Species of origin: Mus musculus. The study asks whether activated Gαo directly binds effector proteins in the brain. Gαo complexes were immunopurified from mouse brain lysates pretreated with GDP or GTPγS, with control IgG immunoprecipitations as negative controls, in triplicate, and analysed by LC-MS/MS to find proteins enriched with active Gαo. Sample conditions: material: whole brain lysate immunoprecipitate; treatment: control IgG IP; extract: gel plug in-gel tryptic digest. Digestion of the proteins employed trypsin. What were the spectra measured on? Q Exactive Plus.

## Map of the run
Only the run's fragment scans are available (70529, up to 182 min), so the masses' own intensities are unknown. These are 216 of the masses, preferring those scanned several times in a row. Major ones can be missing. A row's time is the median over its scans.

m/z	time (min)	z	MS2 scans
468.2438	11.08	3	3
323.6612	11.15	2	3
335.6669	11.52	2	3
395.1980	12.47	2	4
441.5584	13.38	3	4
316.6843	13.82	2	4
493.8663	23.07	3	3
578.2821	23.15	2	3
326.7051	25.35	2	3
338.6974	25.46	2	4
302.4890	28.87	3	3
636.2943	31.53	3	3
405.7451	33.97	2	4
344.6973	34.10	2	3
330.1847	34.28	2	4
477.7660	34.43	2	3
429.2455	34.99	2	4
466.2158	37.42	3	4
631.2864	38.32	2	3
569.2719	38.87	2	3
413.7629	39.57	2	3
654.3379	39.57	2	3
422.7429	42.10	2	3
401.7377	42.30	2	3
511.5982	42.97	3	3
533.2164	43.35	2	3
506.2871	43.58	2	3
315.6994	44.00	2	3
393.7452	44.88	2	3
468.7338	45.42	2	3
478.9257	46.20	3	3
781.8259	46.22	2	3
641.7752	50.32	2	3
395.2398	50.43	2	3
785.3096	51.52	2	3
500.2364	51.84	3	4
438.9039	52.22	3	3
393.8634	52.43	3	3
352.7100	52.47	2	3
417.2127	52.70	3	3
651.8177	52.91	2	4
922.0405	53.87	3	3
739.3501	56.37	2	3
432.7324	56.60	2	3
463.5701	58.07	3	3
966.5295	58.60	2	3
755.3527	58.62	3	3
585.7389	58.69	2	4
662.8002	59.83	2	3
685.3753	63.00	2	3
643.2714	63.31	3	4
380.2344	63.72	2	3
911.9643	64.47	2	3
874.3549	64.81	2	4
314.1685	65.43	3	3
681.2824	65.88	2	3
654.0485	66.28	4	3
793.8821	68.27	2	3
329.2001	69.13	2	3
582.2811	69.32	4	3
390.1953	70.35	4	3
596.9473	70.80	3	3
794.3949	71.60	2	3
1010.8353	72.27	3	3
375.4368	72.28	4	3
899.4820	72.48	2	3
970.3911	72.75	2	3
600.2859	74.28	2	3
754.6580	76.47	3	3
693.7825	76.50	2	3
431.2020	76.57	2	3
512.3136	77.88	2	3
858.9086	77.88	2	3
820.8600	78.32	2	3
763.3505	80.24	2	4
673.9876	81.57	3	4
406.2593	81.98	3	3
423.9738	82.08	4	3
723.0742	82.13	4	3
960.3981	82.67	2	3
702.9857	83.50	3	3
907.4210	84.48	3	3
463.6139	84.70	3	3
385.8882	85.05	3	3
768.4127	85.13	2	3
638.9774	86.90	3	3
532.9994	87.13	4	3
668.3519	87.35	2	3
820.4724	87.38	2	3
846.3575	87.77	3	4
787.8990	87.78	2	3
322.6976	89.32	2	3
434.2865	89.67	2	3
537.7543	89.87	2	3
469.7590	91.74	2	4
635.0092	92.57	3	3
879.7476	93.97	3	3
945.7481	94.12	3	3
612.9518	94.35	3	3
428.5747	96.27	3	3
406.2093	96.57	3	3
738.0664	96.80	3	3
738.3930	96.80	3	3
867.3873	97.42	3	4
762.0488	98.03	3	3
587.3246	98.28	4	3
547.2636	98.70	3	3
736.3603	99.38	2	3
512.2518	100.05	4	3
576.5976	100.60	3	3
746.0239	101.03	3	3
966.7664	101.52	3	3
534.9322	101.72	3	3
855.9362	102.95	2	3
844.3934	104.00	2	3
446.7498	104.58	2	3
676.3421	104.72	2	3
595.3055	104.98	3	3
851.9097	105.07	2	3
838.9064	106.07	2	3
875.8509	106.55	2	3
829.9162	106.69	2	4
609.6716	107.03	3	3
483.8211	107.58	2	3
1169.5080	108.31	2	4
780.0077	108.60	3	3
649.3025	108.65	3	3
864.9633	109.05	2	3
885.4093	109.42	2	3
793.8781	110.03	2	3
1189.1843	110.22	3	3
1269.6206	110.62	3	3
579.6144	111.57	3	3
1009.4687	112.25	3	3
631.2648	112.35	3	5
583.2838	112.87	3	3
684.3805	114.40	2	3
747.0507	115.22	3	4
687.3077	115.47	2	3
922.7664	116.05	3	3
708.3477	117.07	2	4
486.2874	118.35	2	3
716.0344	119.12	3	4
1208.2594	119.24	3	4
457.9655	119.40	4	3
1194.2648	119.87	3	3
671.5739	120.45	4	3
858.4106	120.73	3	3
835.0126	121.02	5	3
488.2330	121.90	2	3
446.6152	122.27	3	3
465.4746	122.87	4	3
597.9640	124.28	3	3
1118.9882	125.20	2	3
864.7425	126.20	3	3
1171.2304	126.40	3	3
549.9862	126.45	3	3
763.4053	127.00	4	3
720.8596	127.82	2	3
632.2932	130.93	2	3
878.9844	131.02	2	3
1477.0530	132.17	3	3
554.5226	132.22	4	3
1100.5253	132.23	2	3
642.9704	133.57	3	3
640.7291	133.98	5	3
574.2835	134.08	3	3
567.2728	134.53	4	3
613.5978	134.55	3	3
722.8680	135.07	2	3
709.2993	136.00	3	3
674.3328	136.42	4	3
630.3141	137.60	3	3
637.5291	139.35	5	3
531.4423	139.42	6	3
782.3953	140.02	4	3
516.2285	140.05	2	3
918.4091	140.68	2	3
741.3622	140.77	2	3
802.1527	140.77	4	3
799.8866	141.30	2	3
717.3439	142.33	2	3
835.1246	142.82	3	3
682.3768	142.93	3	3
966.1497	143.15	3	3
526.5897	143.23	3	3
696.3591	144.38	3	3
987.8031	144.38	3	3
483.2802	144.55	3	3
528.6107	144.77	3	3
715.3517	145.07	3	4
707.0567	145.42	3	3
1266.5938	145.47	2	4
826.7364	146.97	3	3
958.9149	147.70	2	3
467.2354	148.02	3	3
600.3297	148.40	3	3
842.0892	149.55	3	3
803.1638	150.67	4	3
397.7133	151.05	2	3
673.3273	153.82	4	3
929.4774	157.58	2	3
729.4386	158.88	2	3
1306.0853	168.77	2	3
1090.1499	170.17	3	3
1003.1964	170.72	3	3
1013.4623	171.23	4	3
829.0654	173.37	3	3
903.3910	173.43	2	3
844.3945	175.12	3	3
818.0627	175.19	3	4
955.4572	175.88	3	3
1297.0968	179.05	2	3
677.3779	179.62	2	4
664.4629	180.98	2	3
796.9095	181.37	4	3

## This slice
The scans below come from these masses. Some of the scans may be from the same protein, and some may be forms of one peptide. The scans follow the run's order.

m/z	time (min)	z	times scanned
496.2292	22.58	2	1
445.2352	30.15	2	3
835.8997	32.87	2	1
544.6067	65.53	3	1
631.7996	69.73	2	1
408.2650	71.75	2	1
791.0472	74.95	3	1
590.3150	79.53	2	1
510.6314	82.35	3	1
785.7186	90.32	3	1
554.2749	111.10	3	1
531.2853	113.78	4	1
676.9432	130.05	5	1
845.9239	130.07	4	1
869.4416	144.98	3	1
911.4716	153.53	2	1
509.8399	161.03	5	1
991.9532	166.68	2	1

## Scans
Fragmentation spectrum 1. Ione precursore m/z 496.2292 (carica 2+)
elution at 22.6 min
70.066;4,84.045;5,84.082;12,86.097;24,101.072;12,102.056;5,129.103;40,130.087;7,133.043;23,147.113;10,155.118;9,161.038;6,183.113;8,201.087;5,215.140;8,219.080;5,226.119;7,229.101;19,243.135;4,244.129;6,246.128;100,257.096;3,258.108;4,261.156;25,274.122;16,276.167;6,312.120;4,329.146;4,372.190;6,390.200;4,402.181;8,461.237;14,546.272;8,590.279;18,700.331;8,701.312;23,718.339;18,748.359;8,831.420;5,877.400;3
Fragment matches: 84.045 [imm. E-H2O] | 84.082 [imm. K-NH3] | 86.097 [imm. L/I] | 101.072 [imm. Q] | 102.056 [imm. E] | 129.103 [y_1-H2O] | 130.087 [y_1-NH3] | 133.043 [a_1] | 147.113 [y_1] | 201.087 [int EA] | 244.129 [y_2-NH3] | 246.128 [a_2] | 258.108 [int QE] | 261.156 [y_2] | 274.122 [b_2] | 329.146 [int QEA] | 372.190 [y_3-H2O] | 390.200 [y_3] | 402.181 [b_3] | 461.237 [y_4] | 590.279 [y_5] | 700.331 [y_6-H2O] | 701.312 [y_6-NH3] | 718.339 [y_6] | 831.420 [y_7]
Best match: C[+57.0215]LQEAENK, very strong
Source protein: Myosin phosphatase Rho-interacting protein (Mprip, Q5SWZ5)

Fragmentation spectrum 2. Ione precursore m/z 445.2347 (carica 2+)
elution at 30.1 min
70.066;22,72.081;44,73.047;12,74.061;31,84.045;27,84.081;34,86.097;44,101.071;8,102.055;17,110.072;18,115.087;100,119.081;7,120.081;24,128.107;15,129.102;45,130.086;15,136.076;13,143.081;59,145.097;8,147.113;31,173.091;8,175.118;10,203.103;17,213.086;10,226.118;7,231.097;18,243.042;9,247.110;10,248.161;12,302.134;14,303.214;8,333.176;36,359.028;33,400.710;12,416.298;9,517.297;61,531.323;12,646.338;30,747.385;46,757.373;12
Fragment matches: 74.061 [imm. T] | 84.045 [imm. E-H2O] | 84.081 [imm. K-NH3] | 86.097 [imm. L/I] | 102.055 [imm. E] | 115.087 [a_2] | 129.102 [y_1-H2O] | 130.086 [y_1-NH3] | 143.081 [b_2] | 145.097 [int AT-CO] | 147.113 [y_1] | 173.091 [int AT] | 203.103 [int TE-CO] | 213.086 [int TE-H2O] | 226.118 [b_3-H2O] | 231.097 [int TE] | 302.134 [int ATE] | 333.176 [y_3] | 400.710 [y_8-H2O^2] | 517.297 [y_5] | 646.338 [y_6] | 747.385 [y_7]
Best match: AATEALGEK, very strong
Source protein: Myosin phosphatase Rho-interacting protein (Mprip, Q5SWZ5)

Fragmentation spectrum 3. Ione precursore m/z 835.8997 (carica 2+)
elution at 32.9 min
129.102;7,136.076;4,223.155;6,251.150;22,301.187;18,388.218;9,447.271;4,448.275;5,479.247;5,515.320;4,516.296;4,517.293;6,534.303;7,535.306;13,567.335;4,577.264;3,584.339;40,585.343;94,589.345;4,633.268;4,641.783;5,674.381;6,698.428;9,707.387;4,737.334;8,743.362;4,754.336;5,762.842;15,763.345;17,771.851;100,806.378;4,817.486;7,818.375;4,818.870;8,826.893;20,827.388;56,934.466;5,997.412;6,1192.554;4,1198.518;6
Fragment matches: 129.102 [y_1-H2O] | 479.247 [b_4] | 577.264 [b_9^2] | 633.268 [b_10-NH3^2] | 641.783 [b_10^2] | 674.381 [y_5] | 737.334 [b_6] | 743.362 [y_11^2] | 754.336 [b_12-NH3^2] | 762.842 [b_12^2] | 763.345 [b_12^2 isotope] | 826.893 [precursor-H2O^2] | 827.388 [precursor-NH3^2] | 934.466 [y_7] | 997.412 [b_8] | 1192.554 [y_9]
Best match: NAHREEMERELEK, very strong
Source protein: Myosin phosphatase Rho-interacting protein (Mprip, Q5SWZ5)

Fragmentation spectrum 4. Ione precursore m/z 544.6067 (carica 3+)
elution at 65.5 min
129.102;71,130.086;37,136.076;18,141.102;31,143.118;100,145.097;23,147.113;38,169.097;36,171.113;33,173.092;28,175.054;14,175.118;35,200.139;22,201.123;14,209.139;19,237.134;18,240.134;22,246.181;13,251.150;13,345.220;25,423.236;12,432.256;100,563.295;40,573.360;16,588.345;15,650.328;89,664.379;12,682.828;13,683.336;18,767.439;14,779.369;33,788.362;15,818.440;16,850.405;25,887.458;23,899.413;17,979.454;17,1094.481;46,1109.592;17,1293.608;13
Fragment matches: 141.102 [int PA-CO] | 143.118 [a_2] | 169.097 [int PA] | 171.113 [b_2] | 175.118 [y_1] | 200.139 [int AK] | 240.134 [int PAA] | 345.220 [y_3] | 432.256 [y_4] | 563.295 [y_5] | 650.328 [y_6] | 682.828 [y_13^2] | 683.336 [y_13^2 isotope] | 779.369 [y_7] | 850.405 [y_8] | 979.454 [y_9] | 1094.481 [y_10] | 1293.608 [y_12]
Best match: AVPAAKDEAESMSGLR, very strong
Source protein: Myosin phosphatase Rho-interacting protein (Mprip, Q5SWZ5)

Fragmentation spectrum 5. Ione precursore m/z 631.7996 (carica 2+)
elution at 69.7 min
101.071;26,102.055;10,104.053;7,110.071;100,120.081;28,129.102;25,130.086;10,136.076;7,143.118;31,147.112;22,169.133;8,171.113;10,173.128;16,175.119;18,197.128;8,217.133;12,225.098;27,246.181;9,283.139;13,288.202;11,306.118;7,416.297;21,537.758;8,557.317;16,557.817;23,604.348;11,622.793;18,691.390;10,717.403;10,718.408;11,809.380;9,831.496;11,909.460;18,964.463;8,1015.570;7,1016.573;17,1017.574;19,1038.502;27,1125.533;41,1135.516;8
Fragment matches: 101.071 [imm. Q] | 102.055 [imm. E] | 104.053 [imm. M] | 110.071 [imm. H] | 120.081 [imm. F] | 175.119 [y_1] | 225.098 [b_2] | 622.793 [precursor-H2O^2] | 691.390 [y_6] | 909.460 [y_8] | 1038.502 [y_9] | 1125.533 [y_10]
Best match: HSESMFALQGR, very strong
Source protein: Myosin phosphatase Rho-interacting protein (Mprip, Q5SWZ5)

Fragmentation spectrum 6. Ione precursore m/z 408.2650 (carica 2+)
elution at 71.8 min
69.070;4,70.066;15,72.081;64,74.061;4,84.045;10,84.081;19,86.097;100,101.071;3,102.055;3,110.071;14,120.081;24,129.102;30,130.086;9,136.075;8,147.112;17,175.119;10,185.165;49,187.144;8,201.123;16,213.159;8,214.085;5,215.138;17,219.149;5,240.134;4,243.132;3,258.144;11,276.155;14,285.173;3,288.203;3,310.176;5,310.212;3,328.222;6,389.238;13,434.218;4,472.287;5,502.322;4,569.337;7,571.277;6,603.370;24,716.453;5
Fragment matches: 72.081 [imm. V] | 74.061 [imm. T] | 84.045 [imm. E-H2O] | 84.081 [imm. K-NH3] | 86.097 [imm. L/I] | 102.055 [imm. E] | 129.102 [y_1-H2O] | 130.086 [y_1-NH3] | 147.112 [y_1] | 185.165 [a_2] | 187.144 [int IT-CO] | 213.159 [b_2] | 215.138 [int IT] | 243.132 [int IE] | 258.144 [y_2-H2O] | 276.155 [y_2] | 310.212 [int ITL-H2O] | 328.222 [int ITL] | 389.238 [y_3] | 502.322 [y_4] | 603.370 [y_5] | 716.453 [y_6]
Best match: VITLIEK, strong; alternatively VLTLIEK, very weak
These differ only by I and L, which have the same mass.
Source protein: Myosin phosphatase Rho-interacting protein (Mprip, Q5SWZ5)

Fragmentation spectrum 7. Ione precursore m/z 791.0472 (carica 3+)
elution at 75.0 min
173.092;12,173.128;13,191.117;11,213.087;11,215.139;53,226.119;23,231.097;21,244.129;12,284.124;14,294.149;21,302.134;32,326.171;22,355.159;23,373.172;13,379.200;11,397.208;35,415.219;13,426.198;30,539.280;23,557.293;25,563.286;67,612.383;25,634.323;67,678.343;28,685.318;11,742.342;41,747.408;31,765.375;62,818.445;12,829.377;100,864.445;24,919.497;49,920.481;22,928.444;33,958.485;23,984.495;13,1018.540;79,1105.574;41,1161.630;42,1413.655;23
Fragment matches: 226.119 [b_3-H2O] | 244.129 [b_3] | 284.124 [int PEG] | 294.149 [y_2] | 302.134 [int ATE] | 355.159 [b_4-H2O] | 373.172 [b_4] | 415.219 [int TEAL] | 426.198 [b_5-H2O] | 539.280 [b_6-H2O] | 557.293 [b_6] | 678.343 [y_6-CH4SO] | 685.318 [y_5] | 742.342 [y_6] | 765.375 [y_7-CH4SO] | 829.377 [y_7] | 864.445 [y_8-CH4SO] | 928.444 [y_8] | 958.485 [b_10] | 1413.655 [y_13]
Best match: AATEALGEKSPEGTTVSGYDIM[+15.9949]K, strong
Source protein: Myosin phosphatase Rho-interacting protein (Mprip, Q5SWZ5)

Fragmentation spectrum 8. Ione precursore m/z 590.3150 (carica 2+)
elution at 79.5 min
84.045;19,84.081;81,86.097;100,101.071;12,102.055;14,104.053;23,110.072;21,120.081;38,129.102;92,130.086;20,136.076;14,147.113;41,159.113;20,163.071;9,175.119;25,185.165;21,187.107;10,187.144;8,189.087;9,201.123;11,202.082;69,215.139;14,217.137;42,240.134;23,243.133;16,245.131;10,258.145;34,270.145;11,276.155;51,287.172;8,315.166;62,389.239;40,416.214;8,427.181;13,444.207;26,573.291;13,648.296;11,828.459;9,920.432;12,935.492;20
Fragment matches: 84.045 [imm. E-H2O] | 84.081 [imm. K-NH3] | 86.097 [imm. L/I] | 101.071 [imm. Q] | 102.055 [imm. E] | 104.053 [imm. M] | 120.081 [imm. F] | 129.102 [y_1-H2O] | 130.086 [y_1-NH3] | 147.113 [y_1] | 217.137 [a_2] | 245.131 [b_2] | 920.432 [b_7] | 935.492 [y_7]
Best match: MLEDRFQLK, strong
Source protein: Myosin phosphatase Rho-interacting protein (Mprip, Q5SWZ5)

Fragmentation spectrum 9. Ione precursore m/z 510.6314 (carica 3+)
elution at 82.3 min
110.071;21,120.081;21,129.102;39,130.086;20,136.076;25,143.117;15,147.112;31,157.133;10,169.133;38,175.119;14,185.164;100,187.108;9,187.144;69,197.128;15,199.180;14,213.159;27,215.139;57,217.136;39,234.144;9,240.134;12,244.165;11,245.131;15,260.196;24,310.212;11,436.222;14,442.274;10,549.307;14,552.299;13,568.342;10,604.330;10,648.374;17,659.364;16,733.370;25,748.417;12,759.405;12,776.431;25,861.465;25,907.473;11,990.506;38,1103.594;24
Against scan 6, the neutral mass is about 714.36 Da heavier. Shared peaks include that scan's b_2 and y_1. Moved by the same mass: that scan's y_2 to 990.506 (y_8 here), y_3 to 1103.594 (y_9 here).
Fragment matches: 129.102 [y_1-H2O] | 130.086 [y_1-NH3] | 147.112 [y_1] | 185.164 [a_2] | 213.159 [b_2] | 260.196 [y_2] | 552.299 [y_9^2] | 604.330 [y_5] | 659.364 [y_11^2] | 733.370 [y_6] | 861.465 [y_7] | 990.506 [y_8] | 1103.594 [y_9]
Best match: VITLIEKENTELK, very strong
Source protein: Myosin phosphatase Rho-interacting protein (Mprip, Q5SWZ5)

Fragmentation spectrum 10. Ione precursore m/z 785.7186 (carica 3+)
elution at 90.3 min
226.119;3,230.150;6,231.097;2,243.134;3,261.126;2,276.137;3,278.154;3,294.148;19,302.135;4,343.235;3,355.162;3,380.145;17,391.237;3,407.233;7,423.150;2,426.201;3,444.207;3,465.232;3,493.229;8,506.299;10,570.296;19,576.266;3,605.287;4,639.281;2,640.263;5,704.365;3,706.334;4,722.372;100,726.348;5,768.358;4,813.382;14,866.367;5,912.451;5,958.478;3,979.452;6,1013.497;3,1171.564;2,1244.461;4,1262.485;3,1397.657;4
Relative to scan 7, the neutral mass is about 15.99 Da lighter. Recurring here: scan 7's b_10. Moved by the same mass: scan 7's y_6 to 726.348, y_7 to 813.382, y_8 to 912.451, y_13 to 1397.657.
Fragment matches: 226.119 [b_3-H2O] | 261.126 [y_2-NH3] | 278.154 [y_2] | 355.162 [b_4-H2O] | 391.237 [y_3] | 426.201 [b_5-H2O] | 444.207 [b_5] | 726.348 [y_6] | 813.382 [y_7] | 912.451 [y_8] | 958.478 [b_10] | 1013.497 [y_9] | 1171.564 [y_11] | 1397.657 [y_13]
Best match: AATEALGEKSPEGTTVSGYDIMK, strong
Source protein: Myosin phosphatase Rho-interacting protein (Mprip, Q5SWZ5)

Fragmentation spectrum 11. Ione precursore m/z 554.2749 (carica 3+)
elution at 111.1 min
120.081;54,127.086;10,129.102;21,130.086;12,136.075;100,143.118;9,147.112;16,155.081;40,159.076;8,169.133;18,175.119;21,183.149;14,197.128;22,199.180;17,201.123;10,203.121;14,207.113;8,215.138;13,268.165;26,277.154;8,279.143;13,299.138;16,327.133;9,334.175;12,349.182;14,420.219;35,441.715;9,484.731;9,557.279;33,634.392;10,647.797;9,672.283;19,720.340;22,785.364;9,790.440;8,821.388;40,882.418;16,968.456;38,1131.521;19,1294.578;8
Fragment matches: 120.081 [imm. F] | 127.086 [int PG-CO] | 136.075 [imm. Y] | 155.081 [int PG] | 159.076 [int AS] | 169.133 [a_2] | 175.119 [y_1] | 197.128 [b_2] | 268.165 [int PGL] | 277.154 [int LY] | 279.143 [y_5^2] | 299.138 [int YY-CO] | 327.133 [int YY] | 334.175 [int GLY] | 349.182 [y_3] | 420.219 [y_4] | 484.731 [y_8^2] | 557.279 [y_5] | 647.797 [y_10^2] | 720.340 [y_6] | 821.388 [y_7] | 968.456 [y_8] | 1131.521 [y_9] | 1294.578 [y_10]
Best match: VPGLYYFTYHASSR, very strong
Source protein: Complement C1q subcomponent subunit B (C1qb, P14106)

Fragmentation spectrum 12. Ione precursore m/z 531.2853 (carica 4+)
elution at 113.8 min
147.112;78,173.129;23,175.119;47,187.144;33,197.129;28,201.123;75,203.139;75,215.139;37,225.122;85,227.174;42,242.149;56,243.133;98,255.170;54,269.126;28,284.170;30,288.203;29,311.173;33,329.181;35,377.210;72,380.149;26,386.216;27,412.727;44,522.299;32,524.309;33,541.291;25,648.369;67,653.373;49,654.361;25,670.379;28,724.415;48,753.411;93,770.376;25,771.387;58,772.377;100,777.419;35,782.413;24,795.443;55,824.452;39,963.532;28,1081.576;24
Fragment matches: 147.112 [y_1] | 225.122 [b_2-NH3] | 242.149 [b_2] | 284.170 [y_2] | 311.173 [b_3-H2O] | 329.181 [b_3] | 541.291 [y_10^2] | 653.373 [y_5] | 724.415 [y_6] | 782.413 [b_7-H2O] | 795.443 [y_7] | 1081.576 [y_10]
Best match: LQSIQETLQGTQAALQQHK, strong
Source protein: Myosin phosphatase Rho-interacting protein (Mprip, Q5SWZ5)

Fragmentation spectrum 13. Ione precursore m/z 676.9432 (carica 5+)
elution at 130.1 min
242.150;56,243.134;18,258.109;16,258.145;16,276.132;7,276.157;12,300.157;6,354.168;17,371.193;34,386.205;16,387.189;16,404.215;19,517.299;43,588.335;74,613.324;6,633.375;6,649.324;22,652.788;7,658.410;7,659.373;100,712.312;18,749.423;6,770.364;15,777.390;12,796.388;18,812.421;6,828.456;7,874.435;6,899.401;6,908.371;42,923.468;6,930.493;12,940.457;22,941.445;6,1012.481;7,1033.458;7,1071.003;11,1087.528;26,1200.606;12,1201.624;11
Fragment matches: 242.150 [b_2] | 243.134 [int EL] | 258.109 [int QE] | 258.145 [y_2-H2O] | 276.157 [y_2] | 300.157 [int ELG] | 354.168 [b_3-NH3] | 371.193 [b_3] | 386.205 [y_3-H2O] | 387.189 [y_3-NH3] | 404.215 [y_3] | 517.299 [y_4] | 588.335 [y_5] | 613.324 [b_5] | 659.373 [y_6] | 812.421 [b_7] | 923.468 [y_25^3] | 930.493 [y_9]
Best match: IQELEAQMGVMREELGHKELEGDVAALQEK, strong
Source protein: Myosin phosphatase Rho-interacting protein (Mprip, Q5SWZ5)

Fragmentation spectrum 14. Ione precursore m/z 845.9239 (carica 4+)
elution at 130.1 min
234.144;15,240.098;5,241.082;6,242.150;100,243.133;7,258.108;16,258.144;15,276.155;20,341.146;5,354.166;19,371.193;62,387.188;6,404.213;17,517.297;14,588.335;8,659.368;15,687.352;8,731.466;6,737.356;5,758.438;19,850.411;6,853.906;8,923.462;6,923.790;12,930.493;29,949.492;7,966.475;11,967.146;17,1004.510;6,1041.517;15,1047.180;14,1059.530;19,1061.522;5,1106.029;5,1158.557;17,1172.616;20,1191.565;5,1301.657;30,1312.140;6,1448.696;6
Same neutral mass as scan 13, in a different charge state and at about the same time. Shared peaks include scan 13's b_3, y_2, y_3, y_4, y_5, y_6, y_9 and y_25^3.
Fragment matches: 240.098 [int QE-H2O] | 242.150 [b_2] | 243.133 [int EL] | 258.108 [int QE] | 258.144 [y_2-H2O] | 276.155 [y_2] | 354.166 [b_3-NH3] | 371.193 [b_3] | 387.188 [y_3-NH3] | 404.213 [y_3] | 517.297 [y_4] | 588.335 [y_5] | 659.368 [y_6] | 758.438 [y_7] | 923.462 [y_25^3] | 923.790 [y_25^3 isotope] | 930.493 [y_9] | 966.475 [y_26^3] | 1041.517 [y_10-H2O] | 1047.180 [y_28^3] | 1059.530 [y_10] | 1172.616 [y_11] | 1301.657 [y_12]
Best match: IQELEAQMGVMREELGHKELEGDVAALQEK, strong
Source protein: Myosin phosphatase Rho-interacting protein (Mprip, Q5SWZ5)

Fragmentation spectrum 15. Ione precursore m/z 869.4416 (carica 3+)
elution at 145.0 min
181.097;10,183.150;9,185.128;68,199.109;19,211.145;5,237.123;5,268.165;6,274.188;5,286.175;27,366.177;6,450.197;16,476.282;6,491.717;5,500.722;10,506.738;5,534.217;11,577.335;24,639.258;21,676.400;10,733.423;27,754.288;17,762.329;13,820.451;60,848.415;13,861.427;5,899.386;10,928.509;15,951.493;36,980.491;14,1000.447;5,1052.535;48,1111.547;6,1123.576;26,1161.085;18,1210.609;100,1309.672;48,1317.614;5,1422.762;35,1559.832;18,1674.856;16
Fragment matches: none
Best match: no peptide assigned

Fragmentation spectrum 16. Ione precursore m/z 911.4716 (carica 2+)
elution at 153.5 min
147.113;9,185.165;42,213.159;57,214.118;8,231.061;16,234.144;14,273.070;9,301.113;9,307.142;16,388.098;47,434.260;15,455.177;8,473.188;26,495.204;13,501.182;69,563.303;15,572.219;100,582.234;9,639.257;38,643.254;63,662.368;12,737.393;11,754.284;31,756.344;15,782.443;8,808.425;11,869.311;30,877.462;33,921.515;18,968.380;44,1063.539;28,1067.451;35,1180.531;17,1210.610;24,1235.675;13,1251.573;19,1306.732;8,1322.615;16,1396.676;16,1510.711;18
Fragment matches: 147.113 [y_1] | 185.165 [a_2] | 213.159 [b_2] | 234.144 [y_2] | 301.113 [int NGE] | 434.260 [y_4] | 563.303 [y_5] | 662.368 [y_6] | 877.462 [y_8] | 1063.539 [y_9] | 1210.610 [y_10] | 1322.615 [y_11-NH3] | 1396.676 [y_12] | 1510.711 [y_13]
Best match: VLVNGEFWSQVESLSK, very strong
Source protein: Myosin phosphatase Rho-interacting protein (Mprip, Q5SWZ5)

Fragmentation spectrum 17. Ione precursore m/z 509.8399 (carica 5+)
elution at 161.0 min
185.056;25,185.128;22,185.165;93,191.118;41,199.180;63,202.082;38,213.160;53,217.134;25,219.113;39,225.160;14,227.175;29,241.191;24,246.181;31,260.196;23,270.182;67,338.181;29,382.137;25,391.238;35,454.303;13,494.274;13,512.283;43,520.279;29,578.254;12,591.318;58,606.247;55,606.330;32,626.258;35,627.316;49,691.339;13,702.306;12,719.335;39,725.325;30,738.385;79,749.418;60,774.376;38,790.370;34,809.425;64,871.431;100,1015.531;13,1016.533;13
Fragment matches: none
Best match: unknown

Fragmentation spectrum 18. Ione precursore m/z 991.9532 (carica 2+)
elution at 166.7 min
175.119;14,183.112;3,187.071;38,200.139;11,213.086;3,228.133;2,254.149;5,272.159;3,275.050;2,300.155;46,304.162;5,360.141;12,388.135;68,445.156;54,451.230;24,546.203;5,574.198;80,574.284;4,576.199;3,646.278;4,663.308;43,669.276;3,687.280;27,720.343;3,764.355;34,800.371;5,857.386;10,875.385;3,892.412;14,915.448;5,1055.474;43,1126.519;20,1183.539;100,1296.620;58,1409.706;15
Fragment matches: 175.119 [y_1] | 187.071 [int GE] | 213.086 [int PD] | 275.050 [b_2] | 300.155 [int LGE] | 304.162 [y_2] | 360.141 [a_3] | 388.135 [b_3] | 445.156 [b_4] | 451.230 [y_3] | 546.203 [a_5] | 574.198 [b_5] | 646.278 [y_5-NH3] | 663.308 [y_5] | 669.276 [b_6-H2O] | 687.280 [b_6] | 764.355 [y_6] | 800.371 [b_7] | 857.386 [b_8] | 875.385 [y_7-NH3] | 892.412 [y_7] | 1055.474 [y_8] | 1126.519 [y_9] | 1183.539 [y_10] | 1296.620 [y_11] | 1409.706 [y_12]
Best match: C[+39.9949]MLGEILGAYQTPDFER, moderate
Source protein: Myosin phosphatase Rho-interacting protein (Mprip, Q5SWZ5), if the peptide is right

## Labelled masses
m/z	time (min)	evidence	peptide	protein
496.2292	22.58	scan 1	C[+57.0215]LQEAENK	Mprip
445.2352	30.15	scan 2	AATEALGEK	Mprip
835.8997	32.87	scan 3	NAHREEMERELEK	Mprip
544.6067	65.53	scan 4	AVPAAKDEAESMSGLR	Mprip
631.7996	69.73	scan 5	HSESMFALQGR	Mprip
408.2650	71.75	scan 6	VITLIEK	Mprip
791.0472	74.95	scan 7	AATEALGEKSPEGTTVSGYDIM[+15.9949]K	Mprip
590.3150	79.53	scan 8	MLEDRFQLK	Mprip
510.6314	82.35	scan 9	VITLIEKENTELK	Mprip
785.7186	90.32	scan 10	AATEALGEKSPEGTTVSGYDIMK	Mprip
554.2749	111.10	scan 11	VPGLYYFTYHASSR	C1qb
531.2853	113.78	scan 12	LQSIQETLQGTQAALQQHK	Mprip
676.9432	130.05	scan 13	IQELEAQMGVMREELGHKELEGDVAALQEK	Mprip
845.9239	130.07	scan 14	IQELEAQMGVMREELGHKELEGDVAALQEK	Mprip
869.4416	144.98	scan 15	no label	-
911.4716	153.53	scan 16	VLVNGEFWSQVESLSK	Mprip
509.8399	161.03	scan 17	no label	-
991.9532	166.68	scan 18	C[+39.9949]MLGEILGAYQTPDFER (uncertain)	Mprip, if the peptide is right

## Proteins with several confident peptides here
- Scans 1, 2, 3, 4, 5, 6, 7, 8, 9, 10, 12, 13, 14 and 16: 12 peptides of Myosin phosphatase Rho-interacting protein (Mprip, Q5SWZ5). These scans cover residues 1465-1480, 1529-1547, 1748-1760, 1772-1790, 1840-1848, 1896-1911, 1914-1943, 2008-2020 and 2199-2221 of its 2269 residues. Scan 18 may belong here too.